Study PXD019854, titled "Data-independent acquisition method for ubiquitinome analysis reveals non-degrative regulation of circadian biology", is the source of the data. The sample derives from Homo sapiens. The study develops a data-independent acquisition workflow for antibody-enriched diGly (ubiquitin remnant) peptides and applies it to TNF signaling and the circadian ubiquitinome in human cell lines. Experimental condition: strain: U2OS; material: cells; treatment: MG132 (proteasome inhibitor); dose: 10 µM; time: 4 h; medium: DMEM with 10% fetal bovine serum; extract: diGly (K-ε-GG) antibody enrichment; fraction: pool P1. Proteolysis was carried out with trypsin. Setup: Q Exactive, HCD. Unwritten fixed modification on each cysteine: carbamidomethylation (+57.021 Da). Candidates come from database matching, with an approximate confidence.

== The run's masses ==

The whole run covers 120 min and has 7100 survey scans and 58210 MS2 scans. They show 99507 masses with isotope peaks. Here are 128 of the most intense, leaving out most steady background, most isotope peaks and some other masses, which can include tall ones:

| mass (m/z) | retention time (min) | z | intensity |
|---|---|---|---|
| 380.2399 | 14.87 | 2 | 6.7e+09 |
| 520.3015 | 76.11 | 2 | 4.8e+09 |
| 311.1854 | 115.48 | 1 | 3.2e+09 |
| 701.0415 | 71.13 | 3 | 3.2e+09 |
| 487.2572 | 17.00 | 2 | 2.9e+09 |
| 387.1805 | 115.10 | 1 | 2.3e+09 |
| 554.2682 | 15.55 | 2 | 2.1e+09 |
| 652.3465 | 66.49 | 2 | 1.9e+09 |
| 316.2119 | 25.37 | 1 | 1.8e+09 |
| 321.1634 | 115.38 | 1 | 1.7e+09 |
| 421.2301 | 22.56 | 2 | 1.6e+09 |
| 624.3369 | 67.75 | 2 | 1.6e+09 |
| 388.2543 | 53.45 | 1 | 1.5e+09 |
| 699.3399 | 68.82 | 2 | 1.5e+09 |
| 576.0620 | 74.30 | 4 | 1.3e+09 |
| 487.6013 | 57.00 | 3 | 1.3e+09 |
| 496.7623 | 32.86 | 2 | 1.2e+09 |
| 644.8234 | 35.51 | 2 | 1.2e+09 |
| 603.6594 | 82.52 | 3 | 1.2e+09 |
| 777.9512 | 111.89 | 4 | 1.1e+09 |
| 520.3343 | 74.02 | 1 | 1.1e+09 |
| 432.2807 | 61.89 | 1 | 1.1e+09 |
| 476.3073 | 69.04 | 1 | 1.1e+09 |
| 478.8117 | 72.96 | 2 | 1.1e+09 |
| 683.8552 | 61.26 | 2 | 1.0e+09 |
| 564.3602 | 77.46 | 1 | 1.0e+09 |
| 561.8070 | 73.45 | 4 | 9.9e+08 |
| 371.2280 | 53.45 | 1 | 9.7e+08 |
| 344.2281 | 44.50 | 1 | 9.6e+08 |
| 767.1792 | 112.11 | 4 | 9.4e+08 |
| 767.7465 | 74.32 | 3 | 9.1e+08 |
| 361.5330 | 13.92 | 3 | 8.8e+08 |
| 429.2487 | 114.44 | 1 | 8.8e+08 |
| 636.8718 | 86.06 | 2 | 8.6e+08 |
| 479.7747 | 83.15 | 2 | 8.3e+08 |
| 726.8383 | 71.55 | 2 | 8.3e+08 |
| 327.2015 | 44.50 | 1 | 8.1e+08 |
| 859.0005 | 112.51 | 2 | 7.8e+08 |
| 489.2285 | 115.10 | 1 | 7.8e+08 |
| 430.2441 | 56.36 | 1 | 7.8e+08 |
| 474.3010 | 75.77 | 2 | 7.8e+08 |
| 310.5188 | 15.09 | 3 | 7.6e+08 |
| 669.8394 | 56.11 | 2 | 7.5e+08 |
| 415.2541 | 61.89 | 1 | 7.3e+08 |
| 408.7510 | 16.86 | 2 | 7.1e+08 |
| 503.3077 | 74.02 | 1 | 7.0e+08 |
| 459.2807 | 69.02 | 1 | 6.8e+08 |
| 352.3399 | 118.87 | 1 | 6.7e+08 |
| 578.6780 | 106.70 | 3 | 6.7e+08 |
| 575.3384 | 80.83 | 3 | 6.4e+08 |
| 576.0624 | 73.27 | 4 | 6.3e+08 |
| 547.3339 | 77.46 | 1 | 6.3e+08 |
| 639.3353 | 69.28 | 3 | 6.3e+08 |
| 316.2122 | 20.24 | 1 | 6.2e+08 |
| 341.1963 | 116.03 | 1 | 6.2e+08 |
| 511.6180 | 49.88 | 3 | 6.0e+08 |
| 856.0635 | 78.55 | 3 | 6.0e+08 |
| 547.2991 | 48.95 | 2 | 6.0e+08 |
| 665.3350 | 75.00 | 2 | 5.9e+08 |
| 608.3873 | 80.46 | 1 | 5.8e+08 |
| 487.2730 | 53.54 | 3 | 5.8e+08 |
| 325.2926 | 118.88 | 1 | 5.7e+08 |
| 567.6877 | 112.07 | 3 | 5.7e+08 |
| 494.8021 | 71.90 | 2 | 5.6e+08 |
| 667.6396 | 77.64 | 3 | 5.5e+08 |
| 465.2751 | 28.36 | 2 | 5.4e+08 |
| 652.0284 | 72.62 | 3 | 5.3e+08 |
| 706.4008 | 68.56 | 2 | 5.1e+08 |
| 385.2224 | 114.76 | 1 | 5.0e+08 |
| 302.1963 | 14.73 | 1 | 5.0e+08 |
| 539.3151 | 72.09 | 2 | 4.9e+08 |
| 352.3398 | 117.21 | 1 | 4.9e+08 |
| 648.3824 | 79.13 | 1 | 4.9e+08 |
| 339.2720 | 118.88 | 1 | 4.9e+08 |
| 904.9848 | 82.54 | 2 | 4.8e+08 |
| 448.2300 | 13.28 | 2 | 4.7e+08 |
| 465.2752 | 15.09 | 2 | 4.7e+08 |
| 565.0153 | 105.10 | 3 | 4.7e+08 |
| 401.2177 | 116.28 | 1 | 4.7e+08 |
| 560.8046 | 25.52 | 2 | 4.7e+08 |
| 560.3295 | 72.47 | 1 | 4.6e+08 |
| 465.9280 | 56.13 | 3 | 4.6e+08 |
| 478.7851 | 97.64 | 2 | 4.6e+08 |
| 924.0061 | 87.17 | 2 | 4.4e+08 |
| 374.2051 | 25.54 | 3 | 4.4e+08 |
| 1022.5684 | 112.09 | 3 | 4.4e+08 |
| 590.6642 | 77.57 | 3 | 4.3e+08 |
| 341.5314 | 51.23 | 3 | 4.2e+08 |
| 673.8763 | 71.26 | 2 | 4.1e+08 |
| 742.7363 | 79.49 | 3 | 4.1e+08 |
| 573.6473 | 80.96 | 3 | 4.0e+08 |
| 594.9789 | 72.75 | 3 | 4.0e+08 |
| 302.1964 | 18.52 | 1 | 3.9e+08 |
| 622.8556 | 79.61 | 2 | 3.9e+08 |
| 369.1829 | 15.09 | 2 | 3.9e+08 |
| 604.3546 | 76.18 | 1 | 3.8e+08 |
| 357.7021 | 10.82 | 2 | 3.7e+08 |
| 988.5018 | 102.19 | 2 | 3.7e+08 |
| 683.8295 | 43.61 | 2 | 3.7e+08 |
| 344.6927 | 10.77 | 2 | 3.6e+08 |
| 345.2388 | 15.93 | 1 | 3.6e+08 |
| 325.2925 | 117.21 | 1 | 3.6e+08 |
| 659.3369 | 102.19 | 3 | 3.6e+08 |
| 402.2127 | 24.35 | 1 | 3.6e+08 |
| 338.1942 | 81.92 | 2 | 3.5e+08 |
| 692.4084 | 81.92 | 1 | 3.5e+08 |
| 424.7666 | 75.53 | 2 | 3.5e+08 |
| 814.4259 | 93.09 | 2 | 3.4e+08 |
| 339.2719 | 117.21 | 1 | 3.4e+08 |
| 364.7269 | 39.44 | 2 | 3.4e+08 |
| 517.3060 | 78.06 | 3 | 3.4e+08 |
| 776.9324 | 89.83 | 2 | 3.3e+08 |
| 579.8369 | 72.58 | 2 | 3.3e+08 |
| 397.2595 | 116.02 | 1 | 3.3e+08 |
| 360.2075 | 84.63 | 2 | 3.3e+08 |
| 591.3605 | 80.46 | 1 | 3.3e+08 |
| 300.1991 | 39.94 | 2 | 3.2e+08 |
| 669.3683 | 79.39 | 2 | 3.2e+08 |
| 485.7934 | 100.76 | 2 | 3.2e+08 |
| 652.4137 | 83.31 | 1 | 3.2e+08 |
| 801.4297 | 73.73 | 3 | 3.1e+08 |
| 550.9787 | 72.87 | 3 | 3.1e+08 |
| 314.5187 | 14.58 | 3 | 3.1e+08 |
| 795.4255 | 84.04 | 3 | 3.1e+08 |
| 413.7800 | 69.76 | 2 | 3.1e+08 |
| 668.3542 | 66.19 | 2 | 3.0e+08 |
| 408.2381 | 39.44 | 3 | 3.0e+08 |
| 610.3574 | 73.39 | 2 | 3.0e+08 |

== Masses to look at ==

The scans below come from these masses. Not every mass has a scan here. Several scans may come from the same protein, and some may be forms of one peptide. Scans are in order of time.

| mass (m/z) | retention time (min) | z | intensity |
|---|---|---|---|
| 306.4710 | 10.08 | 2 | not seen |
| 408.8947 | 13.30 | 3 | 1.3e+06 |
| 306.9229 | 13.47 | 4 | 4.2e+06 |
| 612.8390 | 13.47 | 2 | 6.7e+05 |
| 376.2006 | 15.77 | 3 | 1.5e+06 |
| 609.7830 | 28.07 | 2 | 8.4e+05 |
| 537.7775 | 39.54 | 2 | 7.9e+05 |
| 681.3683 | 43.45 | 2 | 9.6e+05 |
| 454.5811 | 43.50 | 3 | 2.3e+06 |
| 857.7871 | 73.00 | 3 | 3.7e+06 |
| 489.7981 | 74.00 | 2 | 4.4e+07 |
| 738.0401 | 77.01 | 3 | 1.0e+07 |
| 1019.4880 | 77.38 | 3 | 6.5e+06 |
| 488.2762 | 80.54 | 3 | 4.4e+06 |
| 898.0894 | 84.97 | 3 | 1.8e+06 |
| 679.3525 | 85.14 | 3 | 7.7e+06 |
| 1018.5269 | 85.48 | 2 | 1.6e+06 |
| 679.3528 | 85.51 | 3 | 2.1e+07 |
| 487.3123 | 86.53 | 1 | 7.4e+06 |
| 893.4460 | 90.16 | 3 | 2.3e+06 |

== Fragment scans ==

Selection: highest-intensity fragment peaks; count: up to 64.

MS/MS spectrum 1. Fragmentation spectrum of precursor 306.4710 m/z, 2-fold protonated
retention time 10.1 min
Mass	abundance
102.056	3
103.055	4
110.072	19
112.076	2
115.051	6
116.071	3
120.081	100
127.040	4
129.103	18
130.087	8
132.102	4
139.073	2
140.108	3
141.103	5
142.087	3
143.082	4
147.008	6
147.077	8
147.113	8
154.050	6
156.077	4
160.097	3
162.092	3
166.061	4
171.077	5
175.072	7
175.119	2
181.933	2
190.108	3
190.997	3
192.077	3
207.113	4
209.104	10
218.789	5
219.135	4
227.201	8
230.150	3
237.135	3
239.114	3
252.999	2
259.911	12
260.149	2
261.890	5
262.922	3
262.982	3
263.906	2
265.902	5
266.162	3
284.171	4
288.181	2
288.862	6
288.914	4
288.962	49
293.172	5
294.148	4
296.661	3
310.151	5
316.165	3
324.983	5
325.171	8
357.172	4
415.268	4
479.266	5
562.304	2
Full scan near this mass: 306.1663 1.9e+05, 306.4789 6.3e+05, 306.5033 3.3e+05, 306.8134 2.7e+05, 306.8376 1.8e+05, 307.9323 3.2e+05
Leading candidate: no peptide assigned

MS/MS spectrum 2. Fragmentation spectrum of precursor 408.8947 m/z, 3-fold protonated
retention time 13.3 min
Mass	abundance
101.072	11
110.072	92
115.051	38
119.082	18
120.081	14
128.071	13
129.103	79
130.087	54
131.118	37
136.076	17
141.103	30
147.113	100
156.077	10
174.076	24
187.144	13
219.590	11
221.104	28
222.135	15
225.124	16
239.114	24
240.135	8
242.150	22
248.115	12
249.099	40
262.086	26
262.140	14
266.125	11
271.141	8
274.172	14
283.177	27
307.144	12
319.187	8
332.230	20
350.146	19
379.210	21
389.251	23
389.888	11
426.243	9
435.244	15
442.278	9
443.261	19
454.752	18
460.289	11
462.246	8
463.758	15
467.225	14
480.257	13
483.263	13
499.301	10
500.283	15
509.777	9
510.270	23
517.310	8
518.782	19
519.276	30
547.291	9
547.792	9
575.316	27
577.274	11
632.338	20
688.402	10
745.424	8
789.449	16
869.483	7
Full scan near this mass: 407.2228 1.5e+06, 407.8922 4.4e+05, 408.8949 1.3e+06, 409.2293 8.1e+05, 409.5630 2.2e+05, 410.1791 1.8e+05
Leading candidate: LQHTLDQK[GG]K (firm, 99%)
From: E3 ubiquitin-protein ligase TRIM13 (TRIM13, O60858)
Fragment ions: 101.07 [imm Q] | 110.07 [imm H] | 129.10 [y1-H2O] | 130.09 [y1-NH3] | 147.11 [y1] | 225.12 [b2-NH3] | 242.15 [b2] | 379.21 [b3] | 389.25 [y2] | 462.25 [b4-H2O] | 467.23 [internal HTLD] | 480.26 [b4] | 483.26 [y7-H2O^2] | 499.30 [y3-H2O] | 500.28 [y3-NH3] | 517.31 [y3] | 547.29 [y8-H2O^2] | 547.79 [y8-H2O^2 iso1] | 632.34 [y4] | 745.42 [y5]

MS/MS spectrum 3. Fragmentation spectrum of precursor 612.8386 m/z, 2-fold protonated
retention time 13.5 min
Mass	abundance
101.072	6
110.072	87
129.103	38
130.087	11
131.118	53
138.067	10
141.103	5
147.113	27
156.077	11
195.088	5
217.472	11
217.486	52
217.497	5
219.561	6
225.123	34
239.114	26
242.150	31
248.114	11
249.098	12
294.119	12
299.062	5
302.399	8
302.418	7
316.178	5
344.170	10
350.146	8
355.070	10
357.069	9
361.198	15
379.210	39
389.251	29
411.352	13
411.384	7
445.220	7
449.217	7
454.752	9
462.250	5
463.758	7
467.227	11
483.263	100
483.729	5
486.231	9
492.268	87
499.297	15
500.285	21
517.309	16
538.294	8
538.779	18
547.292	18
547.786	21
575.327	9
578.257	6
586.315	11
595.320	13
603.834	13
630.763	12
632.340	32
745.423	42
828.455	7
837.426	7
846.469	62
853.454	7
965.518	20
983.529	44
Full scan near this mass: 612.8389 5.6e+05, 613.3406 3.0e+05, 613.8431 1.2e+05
Same neutral mass as scan 2, at another charge and at about the same time. The peaks in common include scan 2's b2, b3, y1, y2, y3, y4 and y5.
Leading candidate: LQHTLDQK[GG]K (firm, 99%)
From: E3 ubiquitin-protein ligase TRIM13 (TRIM13, O60858)
Fragment ions: 101.07 [imm Q] | 110.07 [imm H] | 129.10 [y1-H2O] | 130.09 [y1-NH3] | 147.11 [y1] | 225.12 [b2-NH3] | 239.11 [internal HT] | 242.15 [b2] | 361.20 [b3-H2O] | 379.21 [b3] | 389.25 [y2] | 462.25 [b4-H2O] | 467.23 [internal HTLD] | 483.26 [y7-H2O^2] | 486.23 [internal DQK[GG]] | 492.27 [y7^2] | 499.30 [y3-H2O] | 500.29 [y3-NH3] | 517.31 [y3] | 547.29 [y8-H2O^2] | 547.79 [y8-NH3^2] | 575.33 [b5-H2O] | 603.83 [precursor-H2O^2] | 632.34 [y4] | 745.42 [y5] | 828.46 [y6-H2O] | 846.47 [y6] | 965.52 [y7-H2O] | 983.53 [y7]

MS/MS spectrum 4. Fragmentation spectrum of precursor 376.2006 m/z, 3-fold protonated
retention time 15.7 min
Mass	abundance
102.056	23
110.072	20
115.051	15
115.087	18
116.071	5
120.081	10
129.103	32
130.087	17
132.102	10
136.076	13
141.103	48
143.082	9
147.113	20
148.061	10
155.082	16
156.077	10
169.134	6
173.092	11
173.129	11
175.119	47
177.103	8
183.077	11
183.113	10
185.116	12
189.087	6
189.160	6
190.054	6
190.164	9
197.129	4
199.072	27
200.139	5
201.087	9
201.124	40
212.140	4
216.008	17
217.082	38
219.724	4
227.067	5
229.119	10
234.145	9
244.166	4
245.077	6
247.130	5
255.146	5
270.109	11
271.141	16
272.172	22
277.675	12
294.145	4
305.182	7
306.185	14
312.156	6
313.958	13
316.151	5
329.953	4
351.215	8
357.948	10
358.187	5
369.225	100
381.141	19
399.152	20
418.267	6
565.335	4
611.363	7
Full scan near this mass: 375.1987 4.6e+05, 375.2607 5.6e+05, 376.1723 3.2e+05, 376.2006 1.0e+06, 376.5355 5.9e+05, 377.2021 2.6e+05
Leading candidate: EASEVK[GG]PPR (good, 90%)
From: Lysine-specific histone demethylase 1A (KDM1A, O60341)
Fragment ions: 102.06 [a1] | 173.09 [a2] | 175.12 [y1] | 183.08 [b2-H2O] | 185.12 [y3^2] | 201.09 [b2] | 255.15 [y2-NH3] | 270.11 [b3-H2O] | 272.17 [y2] | 306.19 [y4^2] | 316.15 [internal SEV] | 351.22 [y3-H2O] | 369.23 [y3] | 399.15 [b4-H2O] | 611.36 [y4]

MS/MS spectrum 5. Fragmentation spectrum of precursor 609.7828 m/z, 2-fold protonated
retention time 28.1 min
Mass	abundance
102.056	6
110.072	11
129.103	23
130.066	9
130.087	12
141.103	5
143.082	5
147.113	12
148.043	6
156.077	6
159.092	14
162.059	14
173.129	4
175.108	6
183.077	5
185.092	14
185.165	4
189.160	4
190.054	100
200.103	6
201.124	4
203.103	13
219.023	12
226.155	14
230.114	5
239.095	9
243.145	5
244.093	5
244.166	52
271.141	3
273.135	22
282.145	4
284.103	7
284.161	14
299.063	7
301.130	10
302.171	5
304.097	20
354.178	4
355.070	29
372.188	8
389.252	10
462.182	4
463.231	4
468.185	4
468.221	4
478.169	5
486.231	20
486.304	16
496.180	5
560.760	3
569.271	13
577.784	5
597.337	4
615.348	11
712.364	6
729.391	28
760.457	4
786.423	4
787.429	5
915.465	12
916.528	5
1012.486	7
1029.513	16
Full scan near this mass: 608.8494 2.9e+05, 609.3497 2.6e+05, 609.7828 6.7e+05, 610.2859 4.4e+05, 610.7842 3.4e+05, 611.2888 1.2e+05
Leading candidate: [Acetyl]-M[Oxidation]NWNEK[GG]PK (firm, 99%)
From: Retroelement silencing factor 1 (RESF1, Q9HCM1)
Fragment ions: 102.06 [imm E] | 129.10 [y1-H2O] | 130.09 [y1-NH3] | 147.11 [y1] | 159.09 [imm W] | 162.06 [a1] | 190.05 [b1] | 226.16 [y2-H2O] | 244.09 [internal NE] | 244.17 [y2] | 273.14 [internal NW-CO] | 301.13 [internal NW] | 304.10 [b2] | 354.18 [internal EK[GG]-H2O] | 372.19 [internal EK[GG]] | 462.18 [a3] | 468.22 [internal NEK[GG]-H2O] | 486.23 [internal NEK[GG]] | 486.30 [y3] | 577.78 [precursor-CH4SO^2] | 597.34 [y4-H2O] | 615.35 [y4] | 712.36 [y5-NH3] | 729.39 [y5] | 915.47 [y6] | 1012.49 [y7-NH3] | 1029.51 [y7]

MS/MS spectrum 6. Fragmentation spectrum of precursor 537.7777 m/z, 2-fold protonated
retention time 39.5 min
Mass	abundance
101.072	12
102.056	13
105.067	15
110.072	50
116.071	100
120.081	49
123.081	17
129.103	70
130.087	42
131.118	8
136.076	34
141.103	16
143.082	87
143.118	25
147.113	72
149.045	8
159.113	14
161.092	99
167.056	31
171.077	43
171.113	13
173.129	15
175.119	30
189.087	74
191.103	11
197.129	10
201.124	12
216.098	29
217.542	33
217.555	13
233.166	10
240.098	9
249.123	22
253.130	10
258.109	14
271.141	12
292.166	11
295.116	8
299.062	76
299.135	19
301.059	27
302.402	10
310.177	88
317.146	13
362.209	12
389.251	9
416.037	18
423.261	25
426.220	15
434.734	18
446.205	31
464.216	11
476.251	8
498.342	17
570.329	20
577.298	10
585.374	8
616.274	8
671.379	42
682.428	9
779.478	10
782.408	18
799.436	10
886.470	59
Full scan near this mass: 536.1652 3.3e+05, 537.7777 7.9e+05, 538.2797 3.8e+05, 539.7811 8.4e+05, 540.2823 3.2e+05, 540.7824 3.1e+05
Leading candidate: STSQTFIYK (firm, 99%)
From: Lysine-specific histone demethylase 1A (KDM1A, O60341)
Fragment ions: 101.07 [imm Q] | 120.08 [imm F] | 129.10 [y1-H2O] | 130.09 [y1-NH3] | 136.08 [imm Y] | 147.11 [y1] | 161.09 [a2] | 171.08 [b2-H2O] | 189.09 [b2] | 216.10 [internal SQ] | 249.12 [internal TF] | 258.11 [b3-H2O] | 292.17 [y2-H2O] | 299.14 [internal TSQ-H2O] | 310.18 [y2] | 317.15 [internal TSQ] | 362.21 [internal TFI] | 423.26 [y3] | 434.73 [y7-H2O^2] | 464.22 [internal SQTF] | 570.33 [y4] | 671.38 [y5] | 782.41 [y6-NH3] | 799.44 [y6] | 886.47 [y7]

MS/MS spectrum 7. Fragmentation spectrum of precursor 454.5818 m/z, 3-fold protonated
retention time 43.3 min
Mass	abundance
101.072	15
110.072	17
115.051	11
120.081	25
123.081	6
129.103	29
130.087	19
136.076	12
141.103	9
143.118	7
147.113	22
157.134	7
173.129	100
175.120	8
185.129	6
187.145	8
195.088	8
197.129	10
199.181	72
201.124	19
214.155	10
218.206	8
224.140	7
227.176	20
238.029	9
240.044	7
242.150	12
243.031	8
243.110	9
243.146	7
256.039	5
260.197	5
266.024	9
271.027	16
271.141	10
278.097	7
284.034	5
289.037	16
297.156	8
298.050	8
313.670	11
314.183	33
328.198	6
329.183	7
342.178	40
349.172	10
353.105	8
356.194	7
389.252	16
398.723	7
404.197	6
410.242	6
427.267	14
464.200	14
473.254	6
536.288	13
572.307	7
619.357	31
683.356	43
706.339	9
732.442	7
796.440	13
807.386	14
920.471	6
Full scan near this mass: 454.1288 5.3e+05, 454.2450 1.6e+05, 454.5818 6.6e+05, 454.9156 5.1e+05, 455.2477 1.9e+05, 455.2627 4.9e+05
Leading candidate: SLQLLTK[GG]DSDK (firm, 99%)
From: E3 ubiquitin-protein ligase TRIM13 (TRIM13, O60858)
Fragment ions: 101.07 [imm Q] | 129.10 [y1-H2O] | 130.09 [y1-NH3] | 147.11 [y1] | 173.13 [a2] | 201.12 [b2] | 329.18 [b3] | 349.17 [y3] | 404.20 [y6^2] | 464.20 [y4] | 572.31 [y9-H2O^2] | 706.34 [y5] | 807.39 [y6] | 920.47 [y7]

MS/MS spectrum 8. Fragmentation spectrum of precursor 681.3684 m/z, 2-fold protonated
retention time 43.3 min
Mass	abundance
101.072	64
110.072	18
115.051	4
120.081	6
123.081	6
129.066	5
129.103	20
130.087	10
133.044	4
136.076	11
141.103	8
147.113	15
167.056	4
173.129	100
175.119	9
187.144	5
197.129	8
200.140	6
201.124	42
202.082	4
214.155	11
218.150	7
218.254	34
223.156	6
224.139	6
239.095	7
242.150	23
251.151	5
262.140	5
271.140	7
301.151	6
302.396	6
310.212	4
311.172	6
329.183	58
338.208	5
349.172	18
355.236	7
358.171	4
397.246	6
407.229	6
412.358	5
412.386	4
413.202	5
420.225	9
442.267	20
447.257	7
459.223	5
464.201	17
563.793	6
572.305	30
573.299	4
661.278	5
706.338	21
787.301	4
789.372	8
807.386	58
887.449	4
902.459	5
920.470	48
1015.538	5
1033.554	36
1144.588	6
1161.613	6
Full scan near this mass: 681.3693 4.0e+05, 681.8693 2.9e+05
The same neutral mass as scan 7, at another charge and at about the same time. The peaks in common include that scan's b2, b3, y1, y3, y4, y5, y6 and y7.
Leading candidate: SLQLLTK[GG]DSDK (firm, 99%)
From: E3 ubiquitin-protein ligase TRIM13 (TRIM13, O60858)
Fragment ions: 101.07 [imm Q] | 129.10 [y1-H2O] | 130.09 [y1-NH3] | 147.11 [y1] | 173.13 [a2] | 201.12 [b2] | 214.16 [internal LQ-CO] | 242.15 [internal LQ] | 262.14 [y2] | 311.17 [b3-H2O] | 329.18 [b3] | 349.17 [y3] | 355.24 [internal LQL] | 358.17 [internal K[GG]D] | 442.27 [b4] | 459.22 [internal TK[GG]D] | 464.20 [y4] | 572.31 [y9-H2O^2] | 706.34 [y5] | 789.37 [y6-H2O] | 807.39 [y6] | 902.46 [y7-H2O] | 920.47 [y7] | 1015.54 [y8-H2O] | 1033.55 [y8] | 1144.59 [y9-NH3] | 1161.61 [y9]

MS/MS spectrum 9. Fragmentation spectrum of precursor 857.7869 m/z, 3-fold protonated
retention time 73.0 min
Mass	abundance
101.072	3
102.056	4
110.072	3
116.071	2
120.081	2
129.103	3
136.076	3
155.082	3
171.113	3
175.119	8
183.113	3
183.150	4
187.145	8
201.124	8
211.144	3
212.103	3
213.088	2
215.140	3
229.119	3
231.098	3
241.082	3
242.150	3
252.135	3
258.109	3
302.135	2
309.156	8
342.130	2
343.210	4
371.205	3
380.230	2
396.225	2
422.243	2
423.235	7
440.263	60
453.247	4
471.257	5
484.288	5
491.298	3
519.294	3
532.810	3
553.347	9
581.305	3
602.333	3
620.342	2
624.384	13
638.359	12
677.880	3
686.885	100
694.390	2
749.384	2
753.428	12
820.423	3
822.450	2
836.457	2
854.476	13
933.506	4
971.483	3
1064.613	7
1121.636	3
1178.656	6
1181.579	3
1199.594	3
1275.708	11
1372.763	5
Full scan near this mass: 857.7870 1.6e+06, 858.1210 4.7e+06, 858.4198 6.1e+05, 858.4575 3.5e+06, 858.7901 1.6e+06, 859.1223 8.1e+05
Leading candidate: EVK[GG]QLQEETPPGGPLTEALPPAR (firm, 99%)
From: NADH dehydrogenase [ubiquinone] 1 beta subcomplex subunit 9 (NDUFB9, Q9Y6M9)
Fragment ions: 101.07 [imm Q] | 102.06 [a1] | 155.08 [internal PG] | 175.12 [y1] | 183.15 [internal PL-CO] | 187.15 [internal LT-CO] | 201.12 [a2] | 211.14 [internal PL] | 212.10 [internal PGG] | 213.09 [internal ET-H2O] | 215.14 [internal LT] | 229.12 [b2] | 231.10 [internal ET] | 242.15 [internal QL] | 252.14 [internal PPG] | 258.11 [internal QE] | 302.14 [internal TEA] | 309.16 [internal PPGG] | 343.21 [y3] | 371.21 [internal K[GG]Q] | 422.24 [internal PGGPL] | 423.24 [y4-NH3] | 440.26 [y4] | 453.25 [b3-H2O] | 471.26 [b3] | 484.29 [y9^2] | 519.29 [internal PPGGPL] | 532.81 [y10^2] | 553.35 [y5] | 581.31 [b4-H2O] | 624.38 [y6] | 638.36 [y13^2] | 677.88 [y14-H2O^2] | 686.89 [y14^2] | 694.39 [b5-H2O] | 753.43 [y7] | 822.45 [b6-H2O] | 854.48 [y8] | 1064.61 [y10] | 1121.64 [y11] | 1178.66 [y12] | 1181.58 [b9-H2O] | 1199.59 [b9] | 1275.71 [y13] | 1372.76 [y14]

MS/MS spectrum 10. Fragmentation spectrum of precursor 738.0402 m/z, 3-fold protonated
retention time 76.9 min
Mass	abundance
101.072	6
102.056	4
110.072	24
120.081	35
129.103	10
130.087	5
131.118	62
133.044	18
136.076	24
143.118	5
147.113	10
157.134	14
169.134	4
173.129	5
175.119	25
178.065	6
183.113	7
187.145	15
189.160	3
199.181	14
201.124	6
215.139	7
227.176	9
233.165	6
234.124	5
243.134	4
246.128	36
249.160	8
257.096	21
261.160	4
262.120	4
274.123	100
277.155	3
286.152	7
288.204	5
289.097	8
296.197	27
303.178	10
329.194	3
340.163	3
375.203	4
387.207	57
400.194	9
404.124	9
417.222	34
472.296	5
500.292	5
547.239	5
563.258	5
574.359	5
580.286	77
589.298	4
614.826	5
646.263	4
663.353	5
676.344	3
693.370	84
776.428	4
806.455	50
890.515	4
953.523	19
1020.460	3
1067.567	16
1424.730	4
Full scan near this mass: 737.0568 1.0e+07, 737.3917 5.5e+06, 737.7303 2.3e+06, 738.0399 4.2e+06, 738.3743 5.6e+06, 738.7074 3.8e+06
Leading candidate: LCLLCQDK[GG]NFLLYNQR (firm, 99%)
From: Gamma-secretase subunit APH-1B (APH1B, Q8WW43)
Fragment ions: 101.07 [imm Q] | 120.08 [imm F] | 133.04 [imm C(cam)] | 136.08 [imm Y] | 175.12 [y1] | 199.18 [internal LL-CO] | 227.18 [internal LL] | 233.17 [internal FL-CO] | 234.12 [internal NF-CO] | 246.13 [a2] | 249.16 [internal LY-CO] | 261.16 [internal FL] | 262.12 [internal NF] | 274.12 [b2] | 277.16 [internal LY] | 286.15 [y2-NH3] | 289.10 [internal CQ] | 303.18 [y2] | 375.20 [internal NFL] | 387.21 [b3] | 400.19 [y3-NH3] | 404.12 [internal CQD] | 417.22 [y3] | 472.30 [a4] | 500.29 [b4] | 547.24 [internal CLLC] | 563.26 [y4-NH3] | 580.29 [y4] | 646.26 [internal CQDK[GG]] | 676.34 [y5-NH3] | 693.37 [y5] | 806.46 [y6] | 953.52 [y7] | 1067.57 [y8] | 1424.73 [y10]

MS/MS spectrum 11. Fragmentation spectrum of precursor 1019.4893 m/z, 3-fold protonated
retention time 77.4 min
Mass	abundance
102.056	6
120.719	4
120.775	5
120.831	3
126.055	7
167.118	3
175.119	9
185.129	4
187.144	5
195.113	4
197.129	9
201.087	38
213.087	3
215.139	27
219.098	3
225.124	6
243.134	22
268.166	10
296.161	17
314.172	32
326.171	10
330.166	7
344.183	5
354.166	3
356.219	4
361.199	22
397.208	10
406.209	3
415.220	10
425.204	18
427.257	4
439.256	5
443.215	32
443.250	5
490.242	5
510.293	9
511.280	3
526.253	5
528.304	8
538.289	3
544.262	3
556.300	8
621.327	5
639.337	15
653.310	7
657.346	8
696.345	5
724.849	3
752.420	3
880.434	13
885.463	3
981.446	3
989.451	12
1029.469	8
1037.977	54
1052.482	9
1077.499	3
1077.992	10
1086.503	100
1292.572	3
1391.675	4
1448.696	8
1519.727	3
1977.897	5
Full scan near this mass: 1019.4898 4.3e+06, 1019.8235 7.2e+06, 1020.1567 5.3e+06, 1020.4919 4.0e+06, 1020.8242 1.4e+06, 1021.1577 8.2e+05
Leading candidate: ELAEITLDPPPNCSAGPK[GG]GDNIYEWR (firm, 99%)
From: Ubiquitin-conjugating enzyme E2 E2 (UBE2E2, Q96LR5) (or a close relative)
Fragment ions: 102.06 [a1] | 167.12 [internal PP-CO] | 175.12 [y1] | 185.13 [internal LA] | 195.11 [internal PP] | 201.09 [internal AE] | 213.09 [internal DP] | 215.14 [a2] | 225.12 [b2-H2O] | 243.13 [b2] | 296.16 [b3-H2O] | 314.17 [b3] | 326.17 [internal LDP] | 330.17 [internal TLD] | 344.18 [internal EIT] | 361.20 [y2] | 406.21 [internal PPPN] | 415.22 [a4] | 425.20 [b4-H2O] | 427.26 [internal LAEI] | 443.22 [b4] | 443.25 [internal ITLD] | 490.24 [y3] | 528.30 [a5] | 538.29 [b5-H2O] | 556.30 [b5] | 639.34 [b6-H2O] | 653.31 [y4] | 657.35 [b6] | 696.35 [y10^2] | 724.85 [y11^2] | 752.42 [b7-H2O] | 880.43 [y6] | 885.46 [b8] | 989.45 [y16^2] | 1029.47 [y17-NH3^2] | 1037.98 [y17^2] | 1052.48 [y8] | 1077.50 [y18-H2O^2] | 1077.99 [y18-NH3^2] | 1086.50 [y18^2] | 1391.68 [y10] | 1448.70 [y11] | 1519.73 [y12] | 1977.90 [y16]

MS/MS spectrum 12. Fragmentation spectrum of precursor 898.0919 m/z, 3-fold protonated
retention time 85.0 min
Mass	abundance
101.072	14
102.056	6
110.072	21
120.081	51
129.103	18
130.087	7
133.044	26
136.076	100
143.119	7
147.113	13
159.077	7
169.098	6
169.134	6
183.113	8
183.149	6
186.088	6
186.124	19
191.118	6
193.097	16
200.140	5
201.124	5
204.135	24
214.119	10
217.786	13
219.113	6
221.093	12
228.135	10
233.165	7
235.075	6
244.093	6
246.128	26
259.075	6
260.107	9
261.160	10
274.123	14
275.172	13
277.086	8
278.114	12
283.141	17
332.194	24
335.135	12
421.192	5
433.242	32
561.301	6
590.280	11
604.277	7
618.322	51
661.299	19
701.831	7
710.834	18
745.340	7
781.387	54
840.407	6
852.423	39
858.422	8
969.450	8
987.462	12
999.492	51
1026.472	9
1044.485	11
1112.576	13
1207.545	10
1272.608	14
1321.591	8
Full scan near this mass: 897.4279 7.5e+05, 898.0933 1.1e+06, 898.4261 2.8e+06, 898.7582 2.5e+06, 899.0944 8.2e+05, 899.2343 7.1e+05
Leading candidate: EM[Oxidation]LLHAFEGYNVCIFAYGQTGAGK (firm, 99%)
From: Kinesin-like protein KIF1B (KIF1B, O60333) (or a close relative)
Fragment ions: 101.07 [imm Q] | 102.06 [a1] | 110.07 [imm H] | 120.08 [imm F] | 129.10 [y1-H2O] | 130.09 [y1-NH3] | 133.04 [imm C(cam)] | 136.08 [imm Y] | 147.11 [y1] | 159.08 [internal TG] | 186.09 [internal GQ] | 186.12 [y2-H2O] | 191.12 [internal AF-CO] | 193.10 [internal GY-CO] | 204.14 [y2] | 214.12 [internal NV] | 219.11 [internal AF] | 221.09 [internal GY] | 233.17 [internal IF-CO] | 246.13 [internal CI-CO] | 259.08 [b2-H2O] | 260.11 [internal VC] | 261.16 [internal IF] | 274.12 [internal CI] | 275.17 [y3] | 277.09 [b2] | 278.11 [internal YN] | 332.19 [y4] | 335.14 [internal GYN] | 421.19 [internal CIF] | 433.24 [y5] | 561.30 [y6] | 604.28 [b10^2] | 618.32 [y7] | 661.30 [b11^2] | 701.83 [b12-H2O^2] | 710.83 [b12^2] | 781.39 [y8] | 840.41 [b7-H2O] | 852.42 [y9] | 858.42 [b7] | 969.45 [b8-H2O] | 987.46 [b8] | 999.49 [y10] | 1026.47 [b9-H2O] | 1044.49 [b9] | 1112.58 [y11] | 1207.55 [b10] | 1272.61 [y12] | 1321.59 [b11]

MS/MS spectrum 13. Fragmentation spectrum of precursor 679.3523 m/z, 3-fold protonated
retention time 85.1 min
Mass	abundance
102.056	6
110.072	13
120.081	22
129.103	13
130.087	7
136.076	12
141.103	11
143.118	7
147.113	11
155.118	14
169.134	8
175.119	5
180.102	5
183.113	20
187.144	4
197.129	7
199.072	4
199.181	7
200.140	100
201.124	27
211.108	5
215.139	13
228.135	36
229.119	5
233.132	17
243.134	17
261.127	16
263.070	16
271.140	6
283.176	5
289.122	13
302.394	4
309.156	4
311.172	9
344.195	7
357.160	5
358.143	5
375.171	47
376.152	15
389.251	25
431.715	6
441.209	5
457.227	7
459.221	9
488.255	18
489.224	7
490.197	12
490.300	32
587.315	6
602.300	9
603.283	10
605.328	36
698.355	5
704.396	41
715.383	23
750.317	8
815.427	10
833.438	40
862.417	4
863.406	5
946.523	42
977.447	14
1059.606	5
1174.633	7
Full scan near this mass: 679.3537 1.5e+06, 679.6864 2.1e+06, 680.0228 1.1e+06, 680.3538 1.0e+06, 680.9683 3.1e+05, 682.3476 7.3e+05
Leading candidate: NIM[Oxidation]INLM[Oxidation]DILEVDTK[GG]K (firm, 99%)
From: Delta(24)-sterol reductase (DHCR24, Q15392)
Fragment ions: 102.06 [imm E] | 129.10 [y1-H2O] | 130.09 [y1-NH3] | 147.11 [y1] | 200.14 [a2] | 201.12 [internal DI-CO] | 211.11 [b2-NH3] | 215.14 [internal LE-CO] | 228.14 [b2] | 229.12 [internal DI] | 233.13 [internal IM[Oxidation]-CO] | 243.13 [internal LE] | 261.13 [internal IM[Oxidation]] | 263.07 [internal M[Oxidation]D] | 311.17 [b3-CH4SO] | 344.20 [internal TK[GG]] | 357.16 [b3-H2O] | 358.14 [b3-NH3] | 375.17 [b3] | 376.15 [internal LM[Oxidation]D] | 389.25 [y2] | 441.21 [internal DTK[GG]-H2O] | 457.23 [internal LEVD] | 459.22 [internal DTK[GG]] | 488.26 [b4] | 490.20 [internal NLM[Oxidation]D] | 490.30 [y3] | 587.32 [y4-H2O] | 602.30 [b5] | 605.33 [y4] | 698.36 [b6-NH3] | 704.40 [y5] | 715.38 [b6] | 815.43 [y6-H2O] | 833.44 [y6] | 862.42 [b7] | 946.52 [y7] | 977.45 [b8] | 1059.61 [y8] | 1174.63 [y9]

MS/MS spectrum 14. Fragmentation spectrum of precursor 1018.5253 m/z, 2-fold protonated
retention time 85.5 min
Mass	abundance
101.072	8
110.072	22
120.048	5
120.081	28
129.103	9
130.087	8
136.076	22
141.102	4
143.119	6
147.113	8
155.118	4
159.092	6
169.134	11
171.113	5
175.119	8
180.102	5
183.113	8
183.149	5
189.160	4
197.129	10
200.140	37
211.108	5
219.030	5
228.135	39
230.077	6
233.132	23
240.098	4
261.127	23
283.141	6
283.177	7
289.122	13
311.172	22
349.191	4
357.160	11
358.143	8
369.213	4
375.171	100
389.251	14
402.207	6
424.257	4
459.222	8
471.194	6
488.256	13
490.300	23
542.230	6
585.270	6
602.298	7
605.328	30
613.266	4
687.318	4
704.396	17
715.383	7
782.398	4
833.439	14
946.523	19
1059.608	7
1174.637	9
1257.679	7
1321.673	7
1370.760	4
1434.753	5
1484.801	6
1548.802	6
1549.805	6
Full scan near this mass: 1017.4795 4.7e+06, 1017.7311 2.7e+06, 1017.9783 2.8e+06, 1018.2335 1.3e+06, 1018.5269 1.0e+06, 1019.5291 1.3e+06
The same neutral mass as scan 13, in a different charge state and at about the same time. Recurring here: scan 13's y2, y3, y4, y5, y6, y7, y8 and y9.
Leading candidate: NIM[Oxidation]INLM[Oxidation]DILEVDTK[GG]K (firm, 99%)
From: Delta(24)-sterol reductase (DHCR24, Q15392)
Fragment ions: 129.10 [y1-H2O] | 130.09 [y1-NH3] | 147.11 [y1] | 200.14 [a2] | 211.11 [b2-NH3] | 228.14 [b2] | 233.13 [internal IM[Oxidation]-CO] | 261.13 [internal IM[Oxidation]] | 311.17 [b3-CH4SO] | 357.16 [b3-H2O] | 358.14 [b3-NH3] | 375.17 [b3] | 389.25 [y2] | 424.26 [b4-CH4SO] | 459.22 [internal DTK[GG]] | 488.26 [b4] | 490.30 [y3] | 585.27 [b5-NH3] | 602.30 [b5] | 605.33 [y4] | 704.40 [y5] | 715.38 [b6] | 833.44 [y6] | 946.52 [y7] | 1059.61 [y8] | 1174.64 [y9] | 1257.68 [y10-CH4SO] | 1321.67 [y10] | 1370.76 [y11-CH4SO] | 1434.75 [y11] | 1484.80 [y12-CH4SO] | 1548.80 [y12] | 1549.81 [y12 iso1]

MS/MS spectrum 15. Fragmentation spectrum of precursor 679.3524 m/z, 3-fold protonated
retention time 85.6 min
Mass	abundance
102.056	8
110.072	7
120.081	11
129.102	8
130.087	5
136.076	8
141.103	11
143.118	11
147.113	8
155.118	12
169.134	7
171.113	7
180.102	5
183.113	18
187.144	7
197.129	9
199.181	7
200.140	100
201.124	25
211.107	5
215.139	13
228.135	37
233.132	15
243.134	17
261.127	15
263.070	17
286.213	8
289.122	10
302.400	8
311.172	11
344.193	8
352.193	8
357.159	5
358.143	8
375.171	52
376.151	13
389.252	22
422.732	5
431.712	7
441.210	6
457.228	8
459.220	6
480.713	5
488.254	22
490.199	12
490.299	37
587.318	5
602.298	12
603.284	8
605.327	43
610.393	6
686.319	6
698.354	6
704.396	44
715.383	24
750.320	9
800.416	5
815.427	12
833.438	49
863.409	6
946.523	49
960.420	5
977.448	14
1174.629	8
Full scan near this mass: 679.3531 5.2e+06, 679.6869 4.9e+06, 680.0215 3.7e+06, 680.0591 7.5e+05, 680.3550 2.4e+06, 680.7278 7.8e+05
The same precursor as scan 13. The peaks in common include scan 13's y1, y2, y3, y4, y5, y6, y7 and y9.
Leading candidate: NIM[Oxidation]INLM[Oxidation]DILEVDTK[GG]K (firm, 99%)
From: Delta(24)-sterol reductase (DHCR24, Q15392)
Fragment ions: 102.06 [imm E] | 129.10 [y1-H2O] | 130.09 [y1-NH3] | 147.11 [y1] | 200.14 [a2] | 211.11 [b2-NH3] | 215.14 [internal LE-CO] | 228.14 [b2] | 233.13 [internal IM[Oxidation]-CO] | 243.13 [internal LE] | 261.13 [internal IM[Oxidation]] | 263.07 [internal M[Oxidation]D] | 311.17 [b3-CH4SO] | 344.19 [internal TK[GG]] | 357.16 [b3-H2O] | 358.14 [b3-NH3] | 375.17 [b3] | 389.25 [y2] | 441.21 [internal DTK[GG]-H2O] | 457.23 [internal LEVD] | 459.22 [internal DTK[GG]] | 488.25 [b4] | 490.20 [internal NLM[Oxidation]D] | 490.30 [y3] | 587.32 [y4-H2O] | 602.30 [b5] | 605.33 [y4] | 698.35 [b6-NH3] | 704.40 [y5] | 715.38 [b6] | 815.43 [y6-H2O] | 833.44 [y6] | 946.52 [y7] | 960.42 [b8-NH3] | 977.45 [b8] | 1174.63 [y9]

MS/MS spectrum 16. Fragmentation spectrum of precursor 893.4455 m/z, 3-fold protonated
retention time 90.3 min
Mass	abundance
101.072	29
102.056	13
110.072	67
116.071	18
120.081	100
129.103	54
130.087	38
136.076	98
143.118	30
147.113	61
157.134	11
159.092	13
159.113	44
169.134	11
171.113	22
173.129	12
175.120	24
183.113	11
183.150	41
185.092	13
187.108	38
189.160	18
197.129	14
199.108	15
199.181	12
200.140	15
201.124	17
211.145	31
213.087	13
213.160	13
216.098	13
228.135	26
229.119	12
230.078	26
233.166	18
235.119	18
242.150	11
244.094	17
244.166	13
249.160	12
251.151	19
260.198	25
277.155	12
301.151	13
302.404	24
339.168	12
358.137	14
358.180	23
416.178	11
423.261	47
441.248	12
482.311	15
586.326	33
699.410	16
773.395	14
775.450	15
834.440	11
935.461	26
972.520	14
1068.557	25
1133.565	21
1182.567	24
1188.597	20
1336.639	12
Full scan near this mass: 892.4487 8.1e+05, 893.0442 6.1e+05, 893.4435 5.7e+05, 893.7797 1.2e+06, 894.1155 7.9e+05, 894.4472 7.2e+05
Leading candidate: TPHLVNLNEDPLM[Oxidation]SECLLYYIK (good, 90%)
From: Kinesin-like protein KIF1B (KIF1B, O60333) (or a close relative)
Fragment ions: 102.06 [imm E] | 110.07 [imm H] | 129.10 [y1-H2O] | 130.09 [y1-NH3] | 136.08 [imm Y] | 147.11 [y1] | 171.11 [a2] | 199.11 [b2] | 260.20 [y2] | 358.18 [internal PLM[Oxidation]] | 423.26 [y3] | 441.25 [internal VNLN] | 586.33 [y4] | 699.41 [y5] | 773.40 [y12^2] | 775.45 [b7] | 972.52 [y7] | 1133.57 [b10] | 1188.60 [y9]

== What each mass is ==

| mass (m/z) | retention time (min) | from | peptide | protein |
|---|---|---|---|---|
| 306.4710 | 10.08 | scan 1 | unassigned | - |
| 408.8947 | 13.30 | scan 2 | LQHTLDQK[GG]K | TRIM13 |
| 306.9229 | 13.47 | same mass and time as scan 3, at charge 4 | LQHTLDQK[GG]K | TRIM13 |
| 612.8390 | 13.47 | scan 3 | LQHTLDQK[GG]K | TRIM13 |
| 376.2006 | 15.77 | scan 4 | EASEVK[GG]PPR | KDM1A |
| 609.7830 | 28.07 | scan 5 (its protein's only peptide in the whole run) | [Acetyl]-M[Oxidation]NWNEK[GG]PK | RESF1 (rests on one peptide) |
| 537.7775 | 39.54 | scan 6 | STSQTFIYK | KDM1A |
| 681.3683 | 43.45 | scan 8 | SLQLLTK[GG]DSDK | TRIM13 |
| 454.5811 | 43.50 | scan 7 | SLQLLTK[GG]DSDK | TRIM13 |
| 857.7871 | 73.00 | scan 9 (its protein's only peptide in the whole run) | EVK[GG]QLQEETPPGGPLTEALPPAR | NDUFB9 (rests on one peptide) |
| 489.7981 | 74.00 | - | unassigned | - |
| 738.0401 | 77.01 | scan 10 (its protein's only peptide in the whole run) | LCLLCQDK[GG]NFLLYNQR | APH1B (rests on one peptide) |
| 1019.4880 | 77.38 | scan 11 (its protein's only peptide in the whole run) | ELAEITLDPPPNCSAGPK[GG]GDNIYEWR | UBE2E2 (or a close relative) (rests on one peptide) |
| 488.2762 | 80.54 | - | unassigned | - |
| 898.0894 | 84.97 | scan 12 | EM[Oxidation]LLHAFEGYNVCIFAYGQTGAGK | KIF1B (or a close relative) |
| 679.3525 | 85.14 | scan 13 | NIM[Oxidation]INLM[Oxidation]DILEVDTK[GG]K | DHCR24 |
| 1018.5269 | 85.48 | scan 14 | NIM[Oxidation]INLM[Oxidation]DILEVDTK[GG]K | DHCR24 |
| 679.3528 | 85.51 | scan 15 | NIM[Oxidation]INLM[Oxidation]DILEVDTK[GG]K | DHCR24 |
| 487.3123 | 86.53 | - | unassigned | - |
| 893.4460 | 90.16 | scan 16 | TPHLVNLNEDPLM[Oxidation]SECLLYYIK | KIF1B (or a close relative) |

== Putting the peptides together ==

- Scans 2, 3, 7 and 8: 2 peptides of E3 ubiquitin-protein ligase TRIM13 (TRIM13, O60858). These scans cover residues 171-181 and 189-197 of its 407 residues.
- Scans 4 and 6: 2 peptides of Lysine-specific histone demethylase 1A (KDM1A, O60341). These scans cover residues 464-472 and 609-617 of its 852 residues.
- Scans 12 and 16: 2 peptides of Kinesin-like protein KIF1B (KIF1B, O60333). These scans cover residues 80-103 and 531-552 of its 1816 residues. Each could also come from a close relative.